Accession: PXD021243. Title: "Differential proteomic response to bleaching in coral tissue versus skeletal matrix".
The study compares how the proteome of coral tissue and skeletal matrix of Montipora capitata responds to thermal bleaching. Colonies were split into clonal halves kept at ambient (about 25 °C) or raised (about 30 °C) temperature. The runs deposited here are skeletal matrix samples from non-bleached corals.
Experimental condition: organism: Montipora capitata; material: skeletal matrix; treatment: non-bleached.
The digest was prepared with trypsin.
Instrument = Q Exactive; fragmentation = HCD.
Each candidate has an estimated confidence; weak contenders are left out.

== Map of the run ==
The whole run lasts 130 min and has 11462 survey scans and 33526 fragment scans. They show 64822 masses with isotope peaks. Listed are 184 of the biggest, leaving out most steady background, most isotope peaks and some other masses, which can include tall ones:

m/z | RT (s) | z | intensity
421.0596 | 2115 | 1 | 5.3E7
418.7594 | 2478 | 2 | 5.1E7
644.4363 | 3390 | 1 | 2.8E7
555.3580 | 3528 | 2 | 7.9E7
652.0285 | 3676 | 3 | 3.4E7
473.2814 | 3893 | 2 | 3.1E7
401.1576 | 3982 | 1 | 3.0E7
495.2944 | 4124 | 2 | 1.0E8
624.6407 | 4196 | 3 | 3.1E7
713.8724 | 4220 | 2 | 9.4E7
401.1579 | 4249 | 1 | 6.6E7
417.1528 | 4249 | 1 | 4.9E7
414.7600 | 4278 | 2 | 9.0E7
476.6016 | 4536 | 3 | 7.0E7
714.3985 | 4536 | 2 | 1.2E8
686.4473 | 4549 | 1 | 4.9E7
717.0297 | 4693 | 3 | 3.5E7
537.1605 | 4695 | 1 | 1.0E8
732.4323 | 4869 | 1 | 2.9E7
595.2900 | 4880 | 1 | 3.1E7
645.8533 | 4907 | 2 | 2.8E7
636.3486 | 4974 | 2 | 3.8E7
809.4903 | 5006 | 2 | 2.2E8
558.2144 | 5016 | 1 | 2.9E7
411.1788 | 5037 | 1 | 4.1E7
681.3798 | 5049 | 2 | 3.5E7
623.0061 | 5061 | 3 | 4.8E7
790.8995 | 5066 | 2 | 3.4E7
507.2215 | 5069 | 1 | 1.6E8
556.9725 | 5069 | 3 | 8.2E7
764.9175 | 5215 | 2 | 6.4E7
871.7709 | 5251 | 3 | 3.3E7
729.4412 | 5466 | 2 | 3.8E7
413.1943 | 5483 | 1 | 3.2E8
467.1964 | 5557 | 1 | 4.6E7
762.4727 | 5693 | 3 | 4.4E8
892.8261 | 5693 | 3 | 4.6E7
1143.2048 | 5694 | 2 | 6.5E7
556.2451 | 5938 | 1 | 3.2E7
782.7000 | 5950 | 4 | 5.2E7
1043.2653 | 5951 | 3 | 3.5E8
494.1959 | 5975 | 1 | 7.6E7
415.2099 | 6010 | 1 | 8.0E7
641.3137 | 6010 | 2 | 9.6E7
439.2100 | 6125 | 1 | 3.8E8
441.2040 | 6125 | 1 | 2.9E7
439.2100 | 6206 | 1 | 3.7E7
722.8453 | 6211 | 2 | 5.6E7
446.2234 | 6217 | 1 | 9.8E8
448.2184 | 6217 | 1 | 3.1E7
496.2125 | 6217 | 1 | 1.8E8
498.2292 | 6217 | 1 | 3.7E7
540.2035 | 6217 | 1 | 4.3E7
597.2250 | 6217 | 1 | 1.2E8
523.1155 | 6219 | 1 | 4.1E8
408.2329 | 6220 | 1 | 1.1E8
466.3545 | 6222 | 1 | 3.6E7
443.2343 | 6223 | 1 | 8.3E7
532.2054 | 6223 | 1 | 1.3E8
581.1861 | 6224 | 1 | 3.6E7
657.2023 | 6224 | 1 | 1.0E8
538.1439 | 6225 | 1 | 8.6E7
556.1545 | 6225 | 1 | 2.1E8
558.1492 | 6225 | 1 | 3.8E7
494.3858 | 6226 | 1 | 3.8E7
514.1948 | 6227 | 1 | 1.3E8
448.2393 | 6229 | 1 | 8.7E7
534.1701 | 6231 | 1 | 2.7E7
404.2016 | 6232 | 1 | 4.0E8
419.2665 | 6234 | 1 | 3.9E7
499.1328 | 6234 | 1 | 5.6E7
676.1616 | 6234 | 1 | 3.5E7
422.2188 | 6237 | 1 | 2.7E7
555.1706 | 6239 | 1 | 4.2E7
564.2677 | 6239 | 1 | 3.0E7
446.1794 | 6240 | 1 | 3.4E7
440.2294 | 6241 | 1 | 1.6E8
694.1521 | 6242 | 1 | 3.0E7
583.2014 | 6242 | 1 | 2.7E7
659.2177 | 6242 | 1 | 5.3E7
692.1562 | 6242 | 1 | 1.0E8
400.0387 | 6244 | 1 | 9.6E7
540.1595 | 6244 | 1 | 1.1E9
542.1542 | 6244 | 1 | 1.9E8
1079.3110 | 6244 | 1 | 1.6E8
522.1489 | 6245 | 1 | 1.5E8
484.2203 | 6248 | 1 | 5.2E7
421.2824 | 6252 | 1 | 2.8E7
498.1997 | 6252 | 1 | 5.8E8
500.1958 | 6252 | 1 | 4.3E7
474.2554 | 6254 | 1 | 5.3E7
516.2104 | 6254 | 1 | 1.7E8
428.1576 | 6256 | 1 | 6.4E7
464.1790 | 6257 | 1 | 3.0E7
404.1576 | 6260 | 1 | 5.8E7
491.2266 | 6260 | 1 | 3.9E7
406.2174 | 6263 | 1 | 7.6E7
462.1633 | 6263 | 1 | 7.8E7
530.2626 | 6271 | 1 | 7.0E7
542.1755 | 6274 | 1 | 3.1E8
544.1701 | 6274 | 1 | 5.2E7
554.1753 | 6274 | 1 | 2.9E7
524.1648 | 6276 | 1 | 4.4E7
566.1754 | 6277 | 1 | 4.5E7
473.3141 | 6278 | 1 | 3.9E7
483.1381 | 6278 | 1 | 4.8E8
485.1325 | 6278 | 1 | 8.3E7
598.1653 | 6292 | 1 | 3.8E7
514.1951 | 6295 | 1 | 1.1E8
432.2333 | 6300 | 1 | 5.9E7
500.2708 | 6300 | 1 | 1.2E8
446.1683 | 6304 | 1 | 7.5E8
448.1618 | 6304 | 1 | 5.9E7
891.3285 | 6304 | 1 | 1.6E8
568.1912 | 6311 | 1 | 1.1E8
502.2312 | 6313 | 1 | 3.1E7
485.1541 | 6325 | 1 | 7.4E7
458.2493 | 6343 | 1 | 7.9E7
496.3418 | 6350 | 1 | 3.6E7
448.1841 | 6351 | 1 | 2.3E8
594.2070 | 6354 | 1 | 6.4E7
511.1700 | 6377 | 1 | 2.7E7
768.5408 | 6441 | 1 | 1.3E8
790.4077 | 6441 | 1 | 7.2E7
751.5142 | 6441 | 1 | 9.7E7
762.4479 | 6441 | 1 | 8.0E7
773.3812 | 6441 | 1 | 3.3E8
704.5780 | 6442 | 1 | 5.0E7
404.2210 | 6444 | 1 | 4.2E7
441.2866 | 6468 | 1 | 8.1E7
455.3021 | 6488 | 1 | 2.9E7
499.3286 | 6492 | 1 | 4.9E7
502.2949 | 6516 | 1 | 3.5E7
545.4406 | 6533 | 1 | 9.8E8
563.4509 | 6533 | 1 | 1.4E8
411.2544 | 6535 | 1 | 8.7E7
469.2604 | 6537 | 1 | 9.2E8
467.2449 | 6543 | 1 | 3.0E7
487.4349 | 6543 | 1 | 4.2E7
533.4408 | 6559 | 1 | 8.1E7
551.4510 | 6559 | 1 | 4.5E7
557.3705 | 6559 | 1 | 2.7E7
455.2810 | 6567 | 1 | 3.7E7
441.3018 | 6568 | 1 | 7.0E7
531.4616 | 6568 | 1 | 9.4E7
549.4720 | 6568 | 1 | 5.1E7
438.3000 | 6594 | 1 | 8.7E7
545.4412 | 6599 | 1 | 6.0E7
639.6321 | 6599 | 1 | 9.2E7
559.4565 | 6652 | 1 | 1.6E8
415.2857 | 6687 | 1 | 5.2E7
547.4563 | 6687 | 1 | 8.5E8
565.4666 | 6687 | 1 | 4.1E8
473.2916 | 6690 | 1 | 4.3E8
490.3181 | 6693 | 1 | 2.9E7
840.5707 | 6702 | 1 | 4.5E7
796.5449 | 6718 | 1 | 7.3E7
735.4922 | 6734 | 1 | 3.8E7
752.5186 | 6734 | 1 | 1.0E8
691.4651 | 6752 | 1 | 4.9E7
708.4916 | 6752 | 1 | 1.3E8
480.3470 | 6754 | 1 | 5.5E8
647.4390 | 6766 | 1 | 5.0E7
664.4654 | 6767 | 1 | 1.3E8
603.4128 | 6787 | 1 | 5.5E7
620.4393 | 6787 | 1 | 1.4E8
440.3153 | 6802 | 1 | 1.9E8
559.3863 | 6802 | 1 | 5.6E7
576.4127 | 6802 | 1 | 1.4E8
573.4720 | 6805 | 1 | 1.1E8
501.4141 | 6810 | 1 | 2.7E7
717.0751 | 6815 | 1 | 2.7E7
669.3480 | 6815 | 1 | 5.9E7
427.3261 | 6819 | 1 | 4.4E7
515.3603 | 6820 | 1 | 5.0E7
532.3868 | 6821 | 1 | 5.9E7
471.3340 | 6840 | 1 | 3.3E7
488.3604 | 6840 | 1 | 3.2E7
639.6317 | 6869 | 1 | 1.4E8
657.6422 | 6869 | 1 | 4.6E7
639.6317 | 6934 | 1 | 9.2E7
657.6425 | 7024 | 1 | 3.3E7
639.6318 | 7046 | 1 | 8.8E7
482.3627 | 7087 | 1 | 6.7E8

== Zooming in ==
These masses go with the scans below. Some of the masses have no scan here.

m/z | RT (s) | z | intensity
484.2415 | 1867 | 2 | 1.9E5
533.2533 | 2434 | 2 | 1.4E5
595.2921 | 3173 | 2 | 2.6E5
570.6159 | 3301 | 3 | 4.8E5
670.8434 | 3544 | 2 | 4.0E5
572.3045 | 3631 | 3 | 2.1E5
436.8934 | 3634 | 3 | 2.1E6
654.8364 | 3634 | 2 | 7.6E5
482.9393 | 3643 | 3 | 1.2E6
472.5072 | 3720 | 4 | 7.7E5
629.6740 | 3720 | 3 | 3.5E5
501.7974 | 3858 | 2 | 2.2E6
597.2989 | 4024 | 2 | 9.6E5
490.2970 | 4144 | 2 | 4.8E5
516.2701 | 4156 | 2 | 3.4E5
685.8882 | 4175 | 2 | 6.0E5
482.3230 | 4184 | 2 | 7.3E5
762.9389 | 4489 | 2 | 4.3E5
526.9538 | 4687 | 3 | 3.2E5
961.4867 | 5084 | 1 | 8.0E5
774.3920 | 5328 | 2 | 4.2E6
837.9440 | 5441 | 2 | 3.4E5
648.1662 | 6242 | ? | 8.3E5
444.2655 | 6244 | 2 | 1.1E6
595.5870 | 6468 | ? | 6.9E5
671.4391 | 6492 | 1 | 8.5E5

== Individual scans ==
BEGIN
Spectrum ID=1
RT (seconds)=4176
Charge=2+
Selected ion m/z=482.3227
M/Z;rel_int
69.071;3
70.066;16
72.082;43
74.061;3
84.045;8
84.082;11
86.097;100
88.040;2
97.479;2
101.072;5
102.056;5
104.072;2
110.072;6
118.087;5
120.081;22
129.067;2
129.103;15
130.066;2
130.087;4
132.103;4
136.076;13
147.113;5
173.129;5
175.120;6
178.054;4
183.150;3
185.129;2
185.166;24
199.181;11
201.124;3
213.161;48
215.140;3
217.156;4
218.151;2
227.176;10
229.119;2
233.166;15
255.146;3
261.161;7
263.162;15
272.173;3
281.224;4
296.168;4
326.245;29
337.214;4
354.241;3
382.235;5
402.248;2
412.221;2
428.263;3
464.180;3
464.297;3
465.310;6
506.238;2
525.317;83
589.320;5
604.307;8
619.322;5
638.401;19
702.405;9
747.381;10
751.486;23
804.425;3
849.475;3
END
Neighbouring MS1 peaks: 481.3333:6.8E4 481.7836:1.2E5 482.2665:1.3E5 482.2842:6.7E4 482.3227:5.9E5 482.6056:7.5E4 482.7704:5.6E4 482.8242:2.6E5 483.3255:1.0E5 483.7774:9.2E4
Putative IDs:
1) VLLLGHLAK (probable)
Annotation:
mz,ion
86.097,imm. L/I
525.317,y5
213.161,b2
72.082,imm. V
326.245,b3
185.166,a2
751.486,y7
638.401,y6
129.103,y1-H2O
263.162,y5^2
199.181,internal-LL-CO
84.082,imm. K-NH3
227.176,internal-LL
110.072,imm. H
147.113,y1
130.087,y1-NH3
201.124,y2-NH3
218.151,y2
185.129,internal-LA

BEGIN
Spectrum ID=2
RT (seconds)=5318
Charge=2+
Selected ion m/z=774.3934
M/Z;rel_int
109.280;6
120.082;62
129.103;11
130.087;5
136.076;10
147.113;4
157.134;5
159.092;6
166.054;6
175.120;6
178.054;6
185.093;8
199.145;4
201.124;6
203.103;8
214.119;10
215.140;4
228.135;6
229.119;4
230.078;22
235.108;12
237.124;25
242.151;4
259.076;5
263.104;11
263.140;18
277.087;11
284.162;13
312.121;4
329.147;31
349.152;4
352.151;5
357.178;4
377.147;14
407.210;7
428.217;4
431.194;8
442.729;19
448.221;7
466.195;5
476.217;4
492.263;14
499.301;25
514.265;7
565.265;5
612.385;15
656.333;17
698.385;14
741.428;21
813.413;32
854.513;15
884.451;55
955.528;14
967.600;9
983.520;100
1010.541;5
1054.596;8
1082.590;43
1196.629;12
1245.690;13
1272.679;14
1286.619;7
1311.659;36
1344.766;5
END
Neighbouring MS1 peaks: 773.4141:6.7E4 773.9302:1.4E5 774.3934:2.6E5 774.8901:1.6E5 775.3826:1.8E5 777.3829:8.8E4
Putative IDs:
1) RLEDLADAVVNDFA (confident)
Annotation:
mz,ion
983.520,b9
120.082,imm. F
884.451,b8
1082.590,b10
1311.659,b12
813.413,b7
329.147,internal-VND
237.124,y2
230.078,internal-ND
442.729,b8^2
656.333,b12^2
698.385,b6
492.263,b9^2
955.528,a9
377.147,internal-NDF
1196.629,b11
235.108,internal-DF-CO
263.104,internal-DF
214.119,internal-VN
1054.596,a10
514.265,b4
407.210,b7^2
201.124,internal-DL-CO
352.151,y3
565.265,y5
466.195,y4
229.119,internal-DL
428.217,internal-VVND
199.145,internal-VV
476.217,internal-VNDF
357.178,internal-ADAV

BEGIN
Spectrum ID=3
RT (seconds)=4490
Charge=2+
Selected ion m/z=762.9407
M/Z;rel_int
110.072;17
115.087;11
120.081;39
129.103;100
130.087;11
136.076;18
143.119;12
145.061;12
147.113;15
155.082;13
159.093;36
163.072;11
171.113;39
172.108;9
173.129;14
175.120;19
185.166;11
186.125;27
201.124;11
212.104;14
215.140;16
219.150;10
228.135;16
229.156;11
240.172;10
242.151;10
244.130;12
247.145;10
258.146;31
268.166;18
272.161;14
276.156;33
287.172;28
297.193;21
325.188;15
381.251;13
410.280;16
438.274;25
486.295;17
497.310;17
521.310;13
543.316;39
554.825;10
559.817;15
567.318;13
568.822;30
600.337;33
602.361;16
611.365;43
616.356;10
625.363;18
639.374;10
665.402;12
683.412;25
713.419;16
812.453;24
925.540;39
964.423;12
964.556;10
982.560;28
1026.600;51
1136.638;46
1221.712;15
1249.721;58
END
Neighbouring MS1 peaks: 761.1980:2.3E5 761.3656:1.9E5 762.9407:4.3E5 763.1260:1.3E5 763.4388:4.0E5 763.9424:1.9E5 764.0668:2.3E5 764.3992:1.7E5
Putative IDs:
1) TGKPLSVELGPGILGS (confident)
Annotation:
mz,ion
1249.721,b13
1136.638,b12
543.316,y6
171.113,internal-LG
925.540,b9
600.337,y7
276.156,y3
258.146,y3-H2O
568.822,b12^2
287.172,b3
982.560,b10
186.125,internal-GK
683.412,b7
438.274,internal-PGILG
812.453,b8
268.166,internal-LGP
625.363,b13^2
497.310,b5
713.419,y8
559.817,b12-H2O^2
325.188,internal-LGPG
212.104,internal-GPG
173.129,internal-LS-CO
381.251,internal-PGIL
155.082,internal-GP
567.318,b6-NH3
665.402,b7-H2O
143.119,internal-LG-CO
145.061,y2-H2O
201.124,internal-LS
163.072,y2
639.374,internal-PLSVEL
616.356,b13-H2O^2
964.556,b10-H2O

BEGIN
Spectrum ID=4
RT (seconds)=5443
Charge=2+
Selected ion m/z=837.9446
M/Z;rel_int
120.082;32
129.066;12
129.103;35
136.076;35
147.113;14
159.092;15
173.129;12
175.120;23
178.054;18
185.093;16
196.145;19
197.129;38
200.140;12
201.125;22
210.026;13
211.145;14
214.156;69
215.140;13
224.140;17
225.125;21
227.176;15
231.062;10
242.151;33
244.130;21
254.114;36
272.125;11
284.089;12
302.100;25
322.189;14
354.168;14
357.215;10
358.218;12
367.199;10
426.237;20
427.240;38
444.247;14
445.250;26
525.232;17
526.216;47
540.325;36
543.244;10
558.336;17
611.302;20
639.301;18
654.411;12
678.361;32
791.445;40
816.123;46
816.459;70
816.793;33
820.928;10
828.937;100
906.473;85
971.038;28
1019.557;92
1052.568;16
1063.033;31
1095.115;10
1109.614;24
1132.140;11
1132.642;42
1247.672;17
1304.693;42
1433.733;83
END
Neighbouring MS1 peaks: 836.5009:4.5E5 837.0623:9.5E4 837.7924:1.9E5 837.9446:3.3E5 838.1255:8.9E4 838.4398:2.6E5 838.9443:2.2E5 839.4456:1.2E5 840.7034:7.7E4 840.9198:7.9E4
Putative IDs:
1) QIEGDILDINEIFR (confident)
Annotation:
mz,ion
828.937,prec-H2O^2
1019.557,y8
906.473,y7
1433.733,y12
214.156,a2
526.216,b5-NH3
1304.693,y11
1132.642,y9
791.445,y6
242.151,b2
678.361,y5
120.082,imm. F
302.100,internal-EGD
175.120,y1
225.125,b2-NH3
639.301,b6-NH3
525.232,b5-H2O
1247.672,y10
224.140,b2-H2O
227.176,internal-IL
322.189,y2
354.168,b3-NH3
284.089,internal-EGD-H2O
543.244,b5

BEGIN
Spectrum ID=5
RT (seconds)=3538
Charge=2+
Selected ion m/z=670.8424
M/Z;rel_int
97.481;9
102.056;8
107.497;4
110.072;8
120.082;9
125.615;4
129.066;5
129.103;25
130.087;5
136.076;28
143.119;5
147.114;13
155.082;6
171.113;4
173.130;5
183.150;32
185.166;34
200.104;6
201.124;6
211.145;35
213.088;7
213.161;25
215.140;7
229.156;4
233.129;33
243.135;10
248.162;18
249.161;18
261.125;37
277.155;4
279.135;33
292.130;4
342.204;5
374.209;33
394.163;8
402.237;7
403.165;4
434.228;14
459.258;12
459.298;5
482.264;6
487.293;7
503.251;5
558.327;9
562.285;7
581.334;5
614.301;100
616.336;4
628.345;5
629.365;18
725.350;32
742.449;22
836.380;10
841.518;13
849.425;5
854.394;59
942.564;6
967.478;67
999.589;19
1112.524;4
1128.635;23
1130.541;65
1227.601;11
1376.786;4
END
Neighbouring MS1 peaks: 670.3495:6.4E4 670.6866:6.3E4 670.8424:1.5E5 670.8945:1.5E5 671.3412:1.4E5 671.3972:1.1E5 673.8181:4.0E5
Putative IDs:
1) LPYLEYQGETK (confident)
Annotation:
mz,ion
614.301,y10^2
967.478,y8
1130.541,y9
854.394,y7
261.125,internal-PY
211.145,b2
233.129,internal-PY-CO
374.209,b3
725.350,y6
183.150,a2
136.076,imm. Y
129.103,y1-H2O
248.162,y2
249.161,internal-YL-CO
434.228,y4
147.114,y1
1227.601,y10
243.135,internal-LE
836.380,y7-H2O
102.056,imm. E
562.285,y5
215.140,internal-LE-CO
487.293,b4
130.087,y1-NH3
503.251,internal-PYLE
459.298,a4
277.155,internal-YL
292.130,internal-YQ
1112.524,y9-H2O
616.336,b5

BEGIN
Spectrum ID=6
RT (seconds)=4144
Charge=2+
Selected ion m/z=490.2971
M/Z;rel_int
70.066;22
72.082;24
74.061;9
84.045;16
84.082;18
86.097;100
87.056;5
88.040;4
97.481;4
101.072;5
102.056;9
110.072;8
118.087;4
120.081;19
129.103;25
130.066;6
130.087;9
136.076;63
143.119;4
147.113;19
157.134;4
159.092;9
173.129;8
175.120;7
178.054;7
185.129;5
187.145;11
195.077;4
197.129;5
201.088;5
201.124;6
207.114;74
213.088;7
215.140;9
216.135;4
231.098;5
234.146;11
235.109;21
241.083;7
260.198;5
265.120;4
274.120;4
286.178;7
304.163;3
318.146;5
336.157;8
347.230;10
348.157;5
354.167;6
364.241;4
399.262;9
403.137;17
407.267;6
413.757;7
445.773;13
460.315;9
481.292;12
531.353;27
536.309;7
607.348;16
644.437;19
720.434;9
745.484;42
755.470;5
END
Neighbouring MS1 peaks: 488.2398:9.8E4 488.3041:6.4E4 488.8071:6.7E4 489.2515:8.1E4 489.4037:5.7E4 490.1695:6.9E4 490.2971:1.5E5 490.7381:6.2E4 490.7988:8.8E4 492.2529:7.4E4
Putative IDs:
1) AYTLALLSK (confident)
Annotation:
mz,ion
86.097,imm. L/I
207.114,a2
136.076,imm. Y
745.484,y7
531.353,y5
129.103,y1-H2O
235.109,b2
644.437,y6
147.113,y1
84.082,imm. K-NH3
445.773,y8-H2O^2
481.292,prec-H2O^2
234.146,y2
187.145,internal-TL-CO
347.230,y3
460.315,y4
74.061,imm. T
215.140,internal-TL
130.087,y1-NH3
399.262,internal-TLAL
336.157,b3
173.129,internal-LS-CO
286.178,internal-TLA
201.124,internal-LS
185.129,internal-LA
318.146,b3-H2O
197.129,internal-TL-H2O
265.120,internal-YT
157.134,internal-LA-CO
364.241,y7-H2O^2
216.135,y2-H2O

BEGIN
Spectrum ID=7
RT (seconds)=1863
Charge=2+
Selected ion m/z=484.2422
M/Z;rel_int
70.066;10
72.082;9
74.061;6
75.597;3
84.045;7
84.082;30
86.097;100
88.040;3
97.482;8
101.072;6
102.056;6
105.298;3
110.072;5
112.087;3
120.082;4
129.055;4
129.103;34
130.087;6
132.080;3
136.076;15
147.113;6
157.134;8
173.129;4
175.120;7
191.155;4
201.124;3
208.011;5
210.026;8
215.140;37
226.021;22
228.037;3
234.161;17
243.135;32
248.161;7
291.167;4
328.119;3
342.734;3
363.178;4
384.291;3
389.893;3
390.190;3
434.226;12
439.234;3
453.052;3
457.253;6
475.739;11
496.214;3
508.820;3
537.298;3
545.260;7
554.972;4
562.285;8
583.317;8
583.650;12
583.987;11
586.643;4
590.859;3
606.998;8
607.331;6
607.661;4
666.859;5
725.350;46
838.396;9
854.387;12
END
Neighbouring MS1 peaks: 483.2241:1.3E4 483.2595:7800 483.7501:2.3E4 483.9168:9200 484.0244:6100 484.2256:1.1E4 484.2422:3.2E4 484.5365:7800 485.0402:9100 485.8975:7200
Relative to scan 5, this peptide measures about 373.20 Da lighter. Recurring here: scan 5's y1, y2, y4, y5, y6 and y7. Shifted by that mass: scan 5's b5 to 243.135 (b2 here).
Putative IDs:
1) LEYQGETK (confident)
Annotation:
mz,ion
86.097,imm. L/I
725.350,y6
215.140,a2
129.103,y1-H2O
243.135,b2
84.082,imm. K-NH3
136.076,imm. Y
434.226,y4
854.387,y7
562.285,y5
545.260,y5-NH3
248.161,y2
84.045,imm. E-H2O
130.087,y1-NH3
101.072,imm. Q
102.056,imm. E
147.113,y1
74.061,imm. T
363.178,y6^2

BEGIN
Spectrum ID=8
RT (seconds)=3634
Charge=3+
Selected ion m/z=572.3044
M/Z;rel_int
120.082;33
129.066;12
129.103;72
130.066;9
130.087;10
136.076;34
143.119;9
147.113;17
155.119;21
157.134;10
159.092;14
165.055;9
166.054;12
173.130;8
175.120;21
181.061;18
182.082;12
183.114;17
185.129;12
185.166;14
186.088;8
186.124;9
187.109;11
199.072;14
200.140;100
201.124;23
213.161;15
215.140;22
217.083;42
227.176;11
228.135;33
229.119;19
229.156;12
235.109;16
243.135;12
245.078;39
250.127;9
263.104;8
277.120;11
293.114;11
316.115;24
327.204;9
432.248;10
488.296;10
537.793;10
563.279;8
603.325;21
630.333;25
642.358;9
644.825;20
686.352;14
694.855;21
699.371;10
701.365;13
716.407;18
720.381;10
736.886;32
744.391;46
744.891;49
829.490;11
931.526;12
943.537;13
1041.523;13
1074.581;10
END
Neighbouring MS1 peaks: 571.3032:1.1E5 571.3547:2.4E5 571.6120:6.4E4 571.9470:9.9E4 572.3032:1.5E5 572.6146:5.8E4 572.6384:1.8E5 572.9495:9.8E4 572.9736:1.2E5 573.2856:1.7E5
Putative IDs:
1) NIVEGQMNLLDANRK (confident)
Annotation:
mz,ion
200.140,a2
129.103,y1-H2O
744.891,y13^2+i
744.391,y13^2
228.135,b2
630.333,y11^2
603.325,y5
694.855,y12^2
716.407,y6
147.113,y1
943.537,y8
829.490,y7
488.296,y4
1074.581,y9
130.087,y1-NH3
537.793,y9^2
327.204,b3

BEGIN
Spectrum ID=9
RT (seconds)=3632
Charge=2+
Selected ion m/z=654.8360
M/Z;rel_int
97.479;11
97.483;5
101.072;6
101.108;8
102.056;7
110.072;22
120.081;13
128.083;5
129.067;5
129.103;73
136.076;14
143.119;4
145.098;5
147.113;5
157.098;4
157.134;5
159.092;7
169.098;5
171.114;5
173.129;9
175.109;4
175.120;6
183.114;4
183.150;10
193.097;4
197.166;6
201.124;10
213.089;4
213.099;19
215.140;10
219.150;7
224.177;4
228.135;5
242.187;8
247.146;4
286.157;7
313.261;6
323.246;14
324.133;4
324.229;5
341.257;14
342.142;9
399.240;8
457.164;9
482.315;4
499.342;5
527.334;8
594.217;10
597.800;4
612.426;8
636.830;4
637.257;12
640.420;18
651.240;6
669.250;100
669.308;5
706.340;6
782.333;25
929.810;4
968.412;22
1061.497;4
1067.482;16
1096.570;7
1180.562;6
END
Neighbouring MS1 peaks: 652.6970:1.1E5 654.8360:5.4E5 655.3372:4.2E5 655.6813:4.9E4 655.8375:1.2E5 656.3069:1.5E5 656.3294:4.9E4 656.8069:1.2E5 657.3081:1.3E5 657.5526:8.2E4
Putative IDs:
1) KLVWIPDDEHG (confident)
Annotation:
mz,ion
669.250,y6
782.333,y7
968.412,y8
110.072,imm. H
213.099,y2
640.420,b5
1067.482,y9
323.246,b3-H2O
341.257,b3
594.217,internal-PDDEH
342.142,y3
612.426,a5
527.334,b4
101.108,a1
242.187,b2
399.240,internal-LVW
102.056,imm. E
1096.570,b9
159.092,imm. W
286.157,internal-VW
651.240,y6-H2O
313.261,a3
1180.562,y10
499.342,a4
324.229,b3-NH3
213.089,internal-PD
224.177,b2-H2O
324.133,y3-H2O

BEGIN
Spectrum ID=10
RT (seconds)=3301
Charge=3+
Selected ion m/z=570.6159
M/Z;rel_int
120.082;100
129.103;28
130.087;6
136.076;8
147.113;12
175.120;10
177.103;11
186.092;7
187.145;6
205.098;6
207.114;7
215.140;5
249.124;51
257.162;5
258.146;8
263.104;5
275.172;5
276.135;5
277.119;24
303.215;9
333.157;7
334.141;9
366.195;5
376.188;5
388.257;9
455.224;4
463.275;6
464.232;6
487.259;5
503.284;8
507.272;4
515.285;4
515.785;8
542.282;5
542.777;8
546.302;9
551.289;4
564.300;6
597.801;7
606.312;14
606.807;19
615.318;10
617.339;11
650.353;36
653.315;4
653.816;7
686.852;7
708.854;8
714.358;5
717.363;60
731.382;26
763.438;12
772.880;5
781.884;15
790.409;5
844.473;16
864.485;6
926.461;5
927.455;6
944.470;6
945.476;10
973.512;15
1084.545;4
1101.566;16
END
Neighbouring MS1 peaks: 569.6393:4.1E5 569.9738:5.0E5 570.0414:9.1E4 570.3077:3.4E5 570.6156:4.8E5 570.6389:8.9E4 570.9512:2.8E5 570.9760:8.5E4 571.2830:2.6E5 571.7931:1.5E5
Putative IDs:
1) FEGFQQELNANEKR (confident)
Annotation:
mz,ion
120.082,imm. F
717.363,y12^2
249.124,a2
731.382,y6
277.119,b2
606.807,y10-NH3^2
844.473,y7
1101.566,y9
973.512,y8
781.884,y13^2
606.312,y10-H2O^2
617.339,y5
177.103,internal-GF-CO
615.318,y10^2
175.120,y1
303.215,y2
334.141,b3
546.302,y4
542.777,y9-NH3^2
258.146,internal-EK
708.854,y12-NH3^2
333.157,internal-GFQ
205.098,internal-GF
542.282,y9-H2O^2
772.880,y13-H2O^2
366.195,y6^2
714.358,y6-NH3
276.135,internal-FQ
487.259,y8^2
1084.545,y9-NH3
551.289,y9^2

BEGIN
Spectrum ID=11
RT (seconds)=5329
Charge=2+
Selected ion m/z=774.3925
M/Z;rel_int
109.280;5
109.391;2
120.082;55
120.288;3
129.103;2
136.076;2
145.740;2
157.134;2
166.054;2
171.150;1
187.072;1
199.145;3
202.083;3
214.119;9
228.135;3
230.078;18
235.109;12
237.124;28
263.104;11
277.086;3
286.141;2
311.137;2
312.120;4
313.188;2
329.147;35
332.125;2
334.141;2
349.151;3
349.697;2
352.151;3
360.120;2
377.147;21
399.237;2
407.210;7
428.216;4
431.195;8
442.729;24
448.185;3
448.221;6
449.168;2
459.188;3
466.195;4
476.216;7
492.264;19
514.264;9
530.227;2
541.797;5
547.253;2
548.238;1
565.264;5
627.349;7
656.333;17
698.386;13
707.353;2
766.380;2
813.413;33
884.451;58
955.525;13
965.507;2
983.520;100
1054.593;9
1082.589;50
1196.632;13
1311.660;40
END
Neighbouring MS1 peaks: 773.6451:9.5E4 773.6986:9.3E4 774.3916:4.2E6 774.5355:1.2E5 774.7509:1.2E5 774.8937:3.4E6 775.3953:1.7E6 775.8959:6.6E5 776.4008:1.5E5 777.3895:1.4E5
The same precursor as scan 2 and at about the same time. Recurring here: that scan's b10, b11, b12, b12^2, y2, y3, y4 and y5.
Putative IDs:
1) RLEDLADAVVNDFA (confident)
Annotation:
mz,ion
983.520,b9
884.451,b8
120.082,imm. F
1082.589,b10
1311.660,b12
329.147,internal-VND
813.413,b7
237.124,y2
442.729,b8^2
377.147,internal-NDF
492.264,b9^2
230.078,internal-ND
656.333,b12^2
1196.632,b11
955.525,a9
698.386,b6
235.109,internal-DF-CO
263.104,internal-DF
1054.593,a10
214.119,internal-VN
514.264,b4
627.349,b5
407.210,b7^2
476.216,internal-VNDF
565.264,y5
541.797,b10^2
428.216,internal-VVND
466.195,y4
352.151,y3
448.185,y4-H2O
202.083,internal-ND-CO
199.145,internal-VV
547.253,y5-H2O
399.237,b3
965.507,b9-H2O
449.168,y4-NH3
313.188,internal-VVN
286.141,internal-DAV
334.141,y3-H2O
187.072,internal-AD
171.150,internal-VV-CO
548.238,y5-NH3

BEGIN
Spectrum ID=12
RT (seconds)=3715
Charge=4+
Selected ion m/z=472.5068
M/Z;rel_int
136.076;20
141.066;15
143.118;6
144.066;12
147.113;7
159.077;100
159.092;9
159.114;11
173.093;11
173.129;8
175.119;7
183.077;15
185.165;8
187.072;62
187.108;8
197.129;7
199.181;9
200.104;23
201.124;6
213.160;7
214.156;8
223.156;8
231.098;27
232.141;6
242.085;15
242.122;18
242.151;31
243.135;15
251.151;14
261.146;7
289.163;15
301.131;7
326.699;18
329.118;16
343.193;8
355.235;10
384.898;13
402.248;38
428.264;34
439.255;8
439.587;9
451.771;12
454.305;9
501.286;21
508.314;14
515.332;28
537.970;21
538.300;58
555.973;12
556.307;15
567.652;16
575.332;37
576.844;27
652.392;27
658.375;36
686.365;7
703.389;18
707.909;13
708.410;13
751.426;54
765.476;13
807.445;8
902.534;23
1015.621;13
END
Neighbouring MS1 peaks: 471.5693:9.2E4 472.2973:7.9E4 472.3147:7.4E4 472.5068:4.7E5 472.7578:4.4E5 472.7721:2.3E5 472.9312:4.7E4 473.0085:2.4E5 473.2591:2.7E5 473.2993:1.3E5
Putative IDs:
1) DAAQSVYHLHIHILGGR (confident)
Annotation:
mz,ion
159.077,a2
187.072,b2
751.426,y13^2
402.248,y4
658.375,y11^2
515.332,y5
576.844,y10^2
652.392,y6
902.534,y8
200.104,internal-AQ
501.286,y13^3
136.076,imm. Y
326.699,y6^2
567.652,y15^3
289.163,y3
251.151,internal-HL
508.314,y9^2
708.410,y12^2+i
707.909,y12^2
765.476,y7
1015.621,y9
384.898,y10^3
451.771,y8^2
159.114,internal-SV-CO
439.587,y11^3+i
223.156,internal-HL-CO
187.108,internal-SV
439.255,y11^3
301.131,internal-YH
175.119,y1
232.141,y2

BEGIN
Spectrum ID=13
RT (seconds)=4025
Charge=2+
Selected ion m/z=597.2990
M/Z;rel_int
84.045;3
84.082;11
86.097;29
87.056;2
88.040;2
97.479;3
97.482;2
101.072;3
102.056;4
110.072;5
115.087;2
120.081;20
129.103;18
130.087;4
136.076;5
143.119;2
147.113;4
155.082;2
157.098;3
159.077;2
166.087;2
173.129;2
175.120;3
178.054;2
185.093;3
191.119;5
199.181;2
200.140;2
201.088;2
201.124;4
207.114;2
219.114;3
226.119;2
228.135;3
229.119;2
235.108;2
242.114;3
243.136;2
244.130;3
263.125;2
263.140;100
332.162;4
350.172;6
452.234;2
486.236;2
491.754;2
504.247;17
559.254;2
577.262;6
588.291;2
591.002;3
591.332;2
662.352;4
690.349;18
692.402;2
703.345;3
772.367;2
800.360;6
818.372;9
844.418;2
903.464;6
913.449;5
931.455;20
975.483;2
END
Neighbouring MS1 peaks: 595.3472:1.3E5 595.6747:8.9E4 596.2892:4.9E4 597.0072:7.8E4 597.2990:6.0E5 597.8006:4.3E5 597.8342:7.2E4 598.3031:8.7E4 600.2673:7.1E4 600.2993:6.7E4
Putative IDs:
1) FADKDIPGSPF (confident)
Annotation:
mz,ion
263.140,y2
86.097,imm. L/I
120.081,imm. F
931.455,b9
690.349,b6
504.247,y5
84.082,imm. K-NH3
577.262,b5
903.464,a9
350.172,y3
913.449,b9-H2O
191.119,a2
201.124,internal-DI-CO
662.352,a6
332.162,y3-H2O
244.130,internal-DK
219.114,b2
157.098,internal-SP-CO
242.114,internal-PGS
185.093,internal-SP
588.291,prec-H2O^2
229.119,internal-DI
486.236,y5-H2O
88.040,imm. D
155.082,internal-PG
844.418,b8
975.483,y9
166.087,y1
559.254,b5-H2O

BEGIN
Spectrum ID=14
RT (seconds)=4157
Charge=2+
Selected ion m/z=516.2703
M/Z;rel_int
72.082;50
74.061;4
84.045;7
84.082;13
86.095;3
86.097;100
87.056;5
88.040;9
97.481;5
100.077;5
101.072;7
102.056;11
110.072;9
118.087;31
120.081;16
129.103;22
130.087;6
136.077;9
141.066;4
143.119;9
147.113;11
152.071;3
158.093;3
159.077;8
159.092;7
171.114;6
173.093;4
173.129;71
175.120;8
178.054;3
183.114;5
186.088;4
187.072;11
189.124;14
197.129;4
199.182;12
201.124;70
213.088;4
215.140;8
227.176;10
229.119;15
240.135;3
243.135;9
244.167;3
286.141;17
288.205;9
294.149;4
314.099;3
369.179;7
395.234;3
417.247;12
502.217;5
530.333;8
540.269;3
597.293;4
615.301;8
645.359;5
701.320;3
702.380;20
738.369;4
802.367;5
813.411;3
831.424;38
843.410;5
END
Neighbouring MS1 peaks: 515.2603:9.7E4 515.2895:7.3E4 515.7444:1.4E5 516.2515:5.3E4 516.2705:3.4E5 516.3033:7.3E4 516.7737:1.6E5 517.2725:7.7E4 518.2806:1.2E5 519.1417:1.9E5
Putative IDs:
1) SLEGDIERL (probable)
Annotation:
mz,ion
86.097,imm. L/I
173.129,a2
201.124,b2
831.424,y7
702.380,y6
286.141,internal-GDI
229.119,internal-DI
417.247,y3
187.072,internal-EG
102.056,imm. E
88.040,imm. D
288.205,y2
243.135,internal-LE
615.301,b6
215.140,internal-LE-CO
530.333,y4
159.077,internal-EG-CO
84.045,imm. E-H2O
369.179,b4-H2O
645.359,y5
502.217,b5
183.114,b2-H2O
597.293,b6-H2O
813.411,y7-H2O

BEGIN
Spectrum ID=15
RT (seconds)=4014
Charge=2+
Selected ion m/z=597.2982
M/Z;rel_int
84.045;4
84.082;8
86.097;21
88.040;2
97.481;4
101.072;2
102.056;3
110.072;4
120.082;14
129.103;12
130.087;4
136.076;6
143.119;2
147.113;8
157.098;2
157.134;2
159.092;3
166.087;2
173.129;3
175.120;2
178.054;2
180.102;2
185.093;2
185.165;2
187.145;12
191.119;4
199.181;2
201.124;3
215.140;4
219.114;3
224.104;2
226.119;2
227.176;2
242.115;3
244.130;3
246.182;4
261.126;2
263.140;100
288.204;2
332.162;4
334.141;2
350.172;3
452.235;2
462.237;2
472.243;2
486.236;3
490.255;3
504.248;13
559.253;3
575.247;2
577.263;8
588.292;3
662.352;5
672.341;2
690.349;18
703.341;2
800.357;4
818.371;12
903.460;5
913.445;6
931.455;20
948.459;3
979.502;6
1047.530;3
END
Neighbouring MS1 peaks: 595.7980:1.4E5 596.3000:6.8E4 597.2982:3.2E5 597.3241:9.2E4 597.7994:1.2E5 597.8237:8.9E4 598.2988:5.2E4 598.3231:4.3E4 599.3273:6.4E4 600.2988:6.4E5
Same precursor as scan 13 and at about the same time. Shared peaks include scan 13's b2, b5, b6, b9, y1, y2, y3 and y5.
Putative IDs:
1) FADKDIPGSPF (confident)
Annotation:
mz,ion
263.140,y2
86.097,imm. L/I
931.455,b9
690.349,b6
120.082,imm. F
504.248,y5
577.263,b5
84.082,imm. K-NH3
913.445,b9-H2O
903.460,a9
662.352,a6
332.162,y3-H2O
191.119,a2
559.253,b5-H2O
350.172,y3
486.236,y5-H2O
588.292,prec-H2O^2
219.114,b2
244.130,internal-DK
242.115,internal-PGS
166.087,y1
334.141,b3
185.093,internal-SP
157.098,internal-SP-CO
472.243,internal-DKDI
462.237,b4
672.341,b6-H2O
224.104,internal-PGS-H2O
88.040,imm. D

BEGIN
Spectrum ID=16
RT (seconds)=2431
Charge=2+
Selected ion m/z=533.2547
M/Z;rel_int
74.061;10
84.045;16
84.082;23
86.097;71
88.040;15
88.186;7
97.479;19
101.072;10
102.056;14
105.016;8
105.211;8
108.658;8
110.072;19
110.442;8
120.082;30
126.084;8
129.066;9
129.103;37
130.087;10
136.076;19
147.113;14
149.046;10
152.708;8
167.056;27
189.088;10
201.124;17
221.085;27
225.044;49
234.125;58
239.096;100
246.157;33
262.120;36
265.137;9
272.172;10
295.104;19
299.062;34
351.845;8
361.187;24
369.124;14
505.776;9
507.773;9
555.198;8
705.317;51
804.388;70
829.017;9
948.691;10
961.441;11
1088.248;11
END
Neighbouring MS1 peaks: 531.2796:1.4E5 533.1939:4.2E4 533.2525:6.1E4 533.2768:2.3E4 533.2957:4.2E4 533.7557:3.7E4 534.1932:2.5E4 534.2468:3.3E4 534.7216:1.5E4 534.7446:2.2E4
Putative IDs:
1) NFVTENDAR (probable)
Annotation:
mz,ion
804.388,y7
234.125,a2
705.317,b6
262.120,b2
246.157,y2
120.082,imm. F
361.187,b3
84.045,imm. E-H2O
88.040,imm. D
102.056,imm. E
74.061,imm. T

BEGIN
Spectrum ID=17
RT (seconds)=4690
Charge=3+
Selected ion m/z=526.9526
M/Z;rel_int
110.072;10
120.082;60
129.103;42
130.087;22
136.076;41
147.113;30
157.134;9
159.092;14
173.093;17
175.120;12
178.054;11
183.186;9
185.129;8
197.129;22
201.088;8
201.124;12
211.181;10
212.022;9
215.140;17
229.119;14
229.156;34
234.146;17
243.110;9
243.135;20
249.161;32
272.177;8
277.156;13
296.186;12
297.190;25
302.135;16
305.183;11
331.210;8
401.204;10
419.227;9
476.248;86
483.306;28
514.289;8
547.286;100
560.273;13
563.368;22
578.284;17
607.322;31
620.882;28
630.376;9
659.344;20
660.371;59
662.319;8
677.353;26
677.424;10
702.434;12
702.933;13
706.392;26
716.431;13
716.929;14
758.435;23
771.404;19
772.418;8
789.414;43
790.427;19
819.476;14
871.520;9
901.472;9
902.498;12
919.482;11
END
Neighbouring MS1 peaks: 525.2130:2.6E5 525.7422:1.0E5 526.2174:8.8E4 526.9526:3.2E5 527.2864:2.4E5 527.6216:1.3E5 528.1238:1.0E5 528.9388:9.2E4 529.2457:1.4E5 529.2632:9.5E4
Putative IDs:
1) YLTAEVLELAGNASK (confident)
Annotation:
mz,ion
547.286,y6
476.248,y5
660.371,y7
789.414,y8
129.103,y1-H2O
136.076,imm. Y
249.161,a2
147.113,y1
677.353,b6
197.129,internal-LT-H2O
130.087,y1-NH3
243.135,internal-LE
659.344,b6-H2O
771.404,y8-H2O
234.146,y2
173.093,internal-TA
215.140,internal-LT
578.284,b5
302.135,internal-TAE
229.119,internal-EV
560.273,b5-H2O
277.156,b2
201.124,internal-EV-CO
902.498,y9
305.183,y3
919.482,b8
401.204,internal-TAEV
419.227,y4
157.134,internal-LA-CO
901.472,b8-H2O
243.110,internal-AGN
185.129,internal-LA
201.088,internal-AE

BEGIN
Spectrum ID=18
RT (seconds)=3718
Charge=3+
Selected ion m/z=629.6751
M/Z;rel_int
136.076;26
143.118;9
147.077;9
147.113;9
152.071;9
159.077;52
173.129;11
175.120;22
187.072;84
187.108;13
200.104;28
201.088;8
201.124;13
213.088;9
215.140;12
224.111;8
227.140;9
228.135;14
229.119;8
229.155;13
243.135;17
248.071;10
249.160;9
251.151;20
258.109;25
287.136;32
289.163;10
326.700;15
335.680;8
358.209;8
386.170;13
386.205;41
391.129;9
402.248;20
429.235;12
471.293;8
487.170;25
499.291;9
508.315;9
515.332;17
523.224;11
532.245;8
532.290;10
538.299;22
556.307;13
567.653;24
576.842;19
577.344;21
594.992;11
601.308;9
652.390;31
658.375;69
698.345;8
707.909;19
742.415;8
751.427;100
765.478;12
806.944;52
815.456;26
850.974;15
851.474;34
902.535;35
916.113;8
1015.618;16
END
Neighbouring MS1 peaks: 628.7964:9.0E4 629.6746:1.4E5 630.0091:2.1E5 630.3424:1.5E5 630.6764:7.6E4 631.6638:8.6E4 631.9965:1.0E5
The same neutral mass as scan 12, in a different charge state and at about the same time. Recurring here: scan 12's y8, y9, y9^2, y10^2, y11^2, y12^2, y13^2 and y15^3.
Putative IDs:
1) DAAQSVYHLHIHILGGR (confident)
Annotation:
mz,ion
751.427,y13^2
187.072,b2
658.375,y11^2
159.077,a2
806.944,y14-NH3^2
386.205,internal-AQSV
902.535,y8
287.136,internal-AQS
652.390,y6
200.104,internal-AQ
136.076,imm. Y
815.456,y14^2
258.109,b3
567.653,y15^3
175.120,y1
577.344,y10^2+i
251.151,internal-HL
402.248,y4
576.842,y10^2
707.909,y12^2
515.332,y5
1015.618,y9
326.700,y6^2
850.974,y15^2
228.135,internal-LGG
187.108,internal-SV
386.170,b4
765.478,y7
289.163,y3
508.315,y9^2
742.415,y13-H2O^2

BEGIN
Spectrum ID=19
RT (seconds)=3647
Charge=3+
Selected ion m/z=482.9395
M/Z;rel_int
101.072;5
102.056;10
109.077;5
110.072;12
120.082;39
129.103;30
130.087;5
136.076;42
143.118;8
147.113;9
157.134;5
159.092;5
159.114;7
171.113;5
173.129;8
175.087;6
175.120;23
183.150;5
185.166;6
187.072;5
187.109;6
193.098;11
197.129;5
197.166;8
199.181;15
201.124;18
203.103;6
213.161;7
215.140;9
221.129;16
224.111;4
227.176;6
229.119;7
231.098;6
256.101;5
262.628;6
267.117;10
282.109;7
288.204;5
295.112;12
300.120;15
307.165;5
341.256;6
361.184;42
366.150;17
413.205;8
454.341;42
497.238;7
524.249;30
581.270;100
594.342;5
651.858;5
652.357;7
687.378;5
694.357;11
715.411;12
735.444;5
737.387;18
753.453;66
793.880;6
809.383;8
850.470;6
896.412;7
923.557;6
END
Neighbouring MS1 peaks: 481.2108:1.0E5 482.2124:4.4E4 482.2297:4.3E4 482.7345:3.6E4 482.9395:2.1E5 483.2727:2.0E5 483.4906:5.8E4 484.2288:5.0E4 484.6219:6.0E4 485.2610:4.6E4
Putative IDs:
1) KLVVPSELGYGER (confident)
Annotation:
mz,ion
581.270,y5
753.453,b7
361.184,y3
136.076,imm. Y
524.249,y4
175.120,y1
694.357,y6
102.056,imm. E
413.205,internal-VPSE
923.557,b9
341.256,b3
262.628,y4^2
735.444,b7-H2O

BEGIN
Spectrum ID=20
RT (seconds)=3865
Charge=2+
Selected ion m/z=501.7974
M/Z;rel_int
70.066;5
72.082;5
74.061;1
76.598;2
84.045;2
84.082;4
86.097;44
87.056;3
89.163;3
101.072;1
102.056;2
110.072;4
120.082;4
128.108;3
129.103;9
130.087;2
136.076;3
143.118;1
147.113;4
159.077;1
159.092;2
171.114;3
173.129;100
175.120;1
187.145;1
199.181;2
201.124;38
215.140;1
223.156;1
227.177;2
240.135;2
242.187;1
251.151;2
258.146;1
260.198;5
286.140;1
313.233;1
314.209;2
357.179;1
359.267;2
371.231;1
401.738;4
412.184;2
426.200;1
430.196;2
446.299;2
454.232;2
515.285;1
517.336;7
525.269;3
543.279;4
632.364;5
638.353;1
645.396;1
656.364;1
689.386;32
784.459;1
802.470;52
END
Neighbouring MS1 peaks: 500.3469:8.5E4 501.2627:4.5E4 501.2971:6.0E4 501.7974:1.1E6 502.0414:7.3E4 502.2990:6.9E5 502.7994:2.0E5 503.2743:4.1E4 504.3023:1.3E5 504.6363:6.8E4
Putative IDs:
1) SILGDASVLK (confident)
Annotation:
mz,ion
173.129,a2
802.470,y8
86.097,imm. L/I
201.124,b2
689.386,y7
129.103,y1-H2O
517.336,y5
632.364,y6
260.198,y2
72.082,imm. V
147.113,y1
84.082,imm. K-NH3
401.738,y8^2
171.114,internal-LG
199.181,internal-IL-CO
359.267,y3
446.299,y4
314.209,b3
240.135,internal-ASV-H2O
130.087,y1-NH3
227.177,internal-IL
371.231,b4
357.179,internal-LGDA
286.140,internal-LGD
143.118,internal-LG-CO
784.459,y8-H2O
242.187,y2-H2O
159.077,internal-AS
258.146,internal-ASV

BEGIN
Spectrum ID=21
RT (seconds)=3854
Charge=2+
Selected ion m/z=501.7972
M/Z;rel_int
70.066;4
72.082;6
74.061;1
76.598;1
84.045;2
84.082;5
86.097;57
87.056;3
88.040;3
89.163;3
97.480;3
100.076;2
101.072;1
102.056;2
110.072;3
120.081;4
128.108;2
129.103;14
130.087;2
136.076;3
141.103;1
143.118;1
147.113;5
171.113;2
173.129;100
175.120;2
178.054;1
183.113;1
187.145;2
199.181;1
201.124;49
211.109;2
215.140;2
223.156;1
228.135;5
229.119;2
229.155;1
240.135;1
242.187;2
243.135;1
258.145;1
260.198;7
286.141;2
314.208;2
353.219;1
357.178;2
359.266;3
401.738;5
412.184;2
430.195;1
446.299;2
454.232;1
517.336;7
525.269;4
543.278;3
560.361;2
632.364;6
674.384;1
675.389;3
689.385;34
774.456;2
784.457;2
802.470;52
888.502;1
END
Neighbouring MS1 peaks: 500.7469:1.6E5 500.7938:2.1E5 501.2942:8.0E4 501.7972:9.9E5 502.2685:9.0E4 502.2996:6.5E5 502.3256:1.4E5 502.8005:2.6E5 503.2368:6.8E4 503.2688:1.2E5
The same precursor as scan 20 and at about the same time. Shared peaks include that scan's y2, y3, y4, y5, y6, y7, y8 and y8^2.
Putative IDs:
1) SILGDASVLK (confident)
Annotation:
mz,ion
173.129,a2
86.097,imm. L/I
802.470,y8
201.124,b2
689.385,y7
129.103,y1-H2O
517.336,y5
260.198,y2
632.364,y6
72.082,imm. V
147.113,y1
84.082,imm. K-NH3
401.738,y8^2
88.040,imm. D
359.266,y3
171.113,internal-LG
446.299,y4
130.087,y1-NH3
314.208,b3
784.457,y8-H2O
357.178,internal-LGDA
286.141,internal-LGD
242.187,y2-H2O
240.135,internal-ASV-H2O
143.118,internal-LG-CO
258.145,internal-ASV
183.113,b2-H2O
353.219,b4-H2O

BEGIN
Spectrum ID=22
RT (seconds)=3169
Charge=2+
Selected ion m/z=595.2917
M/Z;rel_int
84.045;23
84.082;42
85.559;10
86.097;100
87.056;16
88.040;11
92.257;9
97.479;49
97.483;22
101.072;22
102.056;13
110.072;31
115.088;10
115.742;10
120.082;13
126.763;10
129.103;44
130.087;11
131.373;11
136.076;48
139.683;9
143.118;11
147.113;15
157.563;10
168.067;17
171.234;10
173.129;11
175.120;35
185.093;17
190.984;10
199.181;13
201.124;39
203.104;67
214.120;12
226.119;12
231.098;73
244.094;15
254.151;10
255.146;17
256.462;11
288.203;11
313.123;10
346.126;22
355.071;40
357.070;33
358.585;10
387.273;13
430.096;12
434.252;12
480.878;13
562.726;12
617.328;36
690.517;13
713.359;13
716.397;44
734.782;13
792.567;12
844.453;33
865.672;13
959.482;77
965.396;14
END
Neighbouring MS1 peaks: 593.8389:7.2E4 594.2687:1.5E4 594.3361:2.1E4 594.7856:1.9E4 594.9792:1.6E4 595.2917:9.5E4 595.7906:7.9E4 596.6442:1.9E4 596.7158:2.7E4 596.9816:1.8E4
Putative IDs:
1) TEDQVDDVLR (confident)
Annotation:
mz,ion
86.097,imm. L/I
959.482,y8
231.098,b2
203.104,a2
716.397,y6
617.328,y5
175.120,y1
844.453,y7
84.045,imm. E-H2O
346.126,b3
101.072,imm. Q
102.056,imm. E
387.273,y3
288.203,y2
88.040,imm. D

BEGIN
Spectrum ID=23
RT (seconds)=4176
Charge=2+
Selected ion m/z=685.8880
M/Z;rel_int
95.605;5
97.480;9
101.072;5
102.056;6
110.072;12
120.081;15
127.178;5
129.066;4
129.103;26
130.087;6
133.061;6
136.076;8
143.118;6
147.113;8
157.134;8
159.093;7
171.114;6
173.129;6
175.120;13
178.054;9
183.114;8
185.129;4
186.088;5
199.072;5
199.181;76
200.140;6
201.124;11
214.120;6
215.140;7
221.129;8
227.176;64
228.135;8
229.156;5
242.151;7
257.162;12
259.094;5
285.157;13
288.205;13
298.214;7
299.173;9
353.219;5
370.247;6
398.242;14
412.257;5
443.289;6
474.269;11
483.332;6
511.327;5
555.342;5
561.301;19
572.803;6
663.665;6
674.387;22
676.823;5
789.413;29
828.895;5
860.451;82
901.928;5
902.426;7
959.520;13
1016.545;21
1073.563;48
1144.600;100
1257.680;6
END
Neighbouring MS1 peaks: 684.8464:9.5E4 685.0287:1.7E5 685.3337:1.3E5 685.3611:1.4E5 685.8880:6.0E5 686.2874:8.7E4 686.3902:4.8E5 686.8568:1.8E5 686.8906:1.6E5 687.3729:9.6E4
Putative IDs:
1) ILAGGVADLSGELR (confident)
Annotation:
mz,ion
1144.600,y12
860.451,y8
199.181,a2
227.176,b2
1073.563,y11
789.413,y7
674.387,y6
1016.545,y10
561.301,y5
175.120,y1
285.157,internal-AGGV
959.520,y9
288.205,y2
201.124,internal-LS
474.269,y4
299.173,internal-LAGG
183.114,internal-LS-H2O
157.134,internal-LA-CO
228.135,internal-GVA
242.151,internal-LAG
298.214,b3
214.120,internal-GGV
572.803,y12^2
143.118,internal-VA-CO
173.129,internal-LS-CO
102.056,imm. E
171.114,internal-VA
483.332,a6
1257.680,y13
101.072,internal-AG-CO
186.088,internal-AGG
511.327,b6
412.257,b5
185.129,internal-LA
129.066,internal-AG

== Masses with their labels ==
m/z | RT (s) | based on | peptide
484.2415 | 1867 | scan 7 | LEYQGETK
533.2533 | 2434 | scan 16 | NFVTENDAR
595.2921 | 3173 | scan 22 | TEDQVDDVLR
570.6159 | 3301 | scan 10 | FEGFQQELNANEKR
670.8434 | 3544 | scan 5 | LPYLEYQGETK
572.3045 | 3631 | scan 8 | NIVEGQMNLLDANRK
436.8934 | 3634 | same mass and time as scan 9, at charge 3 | KLVWIPDDEHG
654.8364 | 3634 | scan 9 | KLVWIPDDEHG
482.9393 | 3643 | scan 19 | KLVVPSELGYGER
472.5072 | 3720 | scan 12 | DAAQSVYHLHIHILGGR
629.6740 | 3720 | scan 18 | DAAQSVYHLHIHILGGR
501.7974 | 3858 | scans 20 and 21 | SILGDASVLK
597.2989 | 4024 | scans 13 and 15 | FADKDIPGSPF
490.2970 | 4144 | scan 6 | AYTLALLSK
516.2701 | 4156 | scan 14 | SLEGDIERL
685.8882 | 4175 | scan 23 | ILAGGVADLSGELR
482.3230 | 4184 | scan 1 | VLLLGHLAK
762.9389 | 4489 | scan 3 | TGKPLSVELGPGILGS
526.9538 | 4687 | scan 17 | YLTAEVLELAGNASK
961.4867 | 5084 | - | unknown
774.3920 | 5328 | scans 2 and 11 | RLEDLADAVVNDFA
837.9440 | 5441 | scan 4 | QIEGDILDINEIFR
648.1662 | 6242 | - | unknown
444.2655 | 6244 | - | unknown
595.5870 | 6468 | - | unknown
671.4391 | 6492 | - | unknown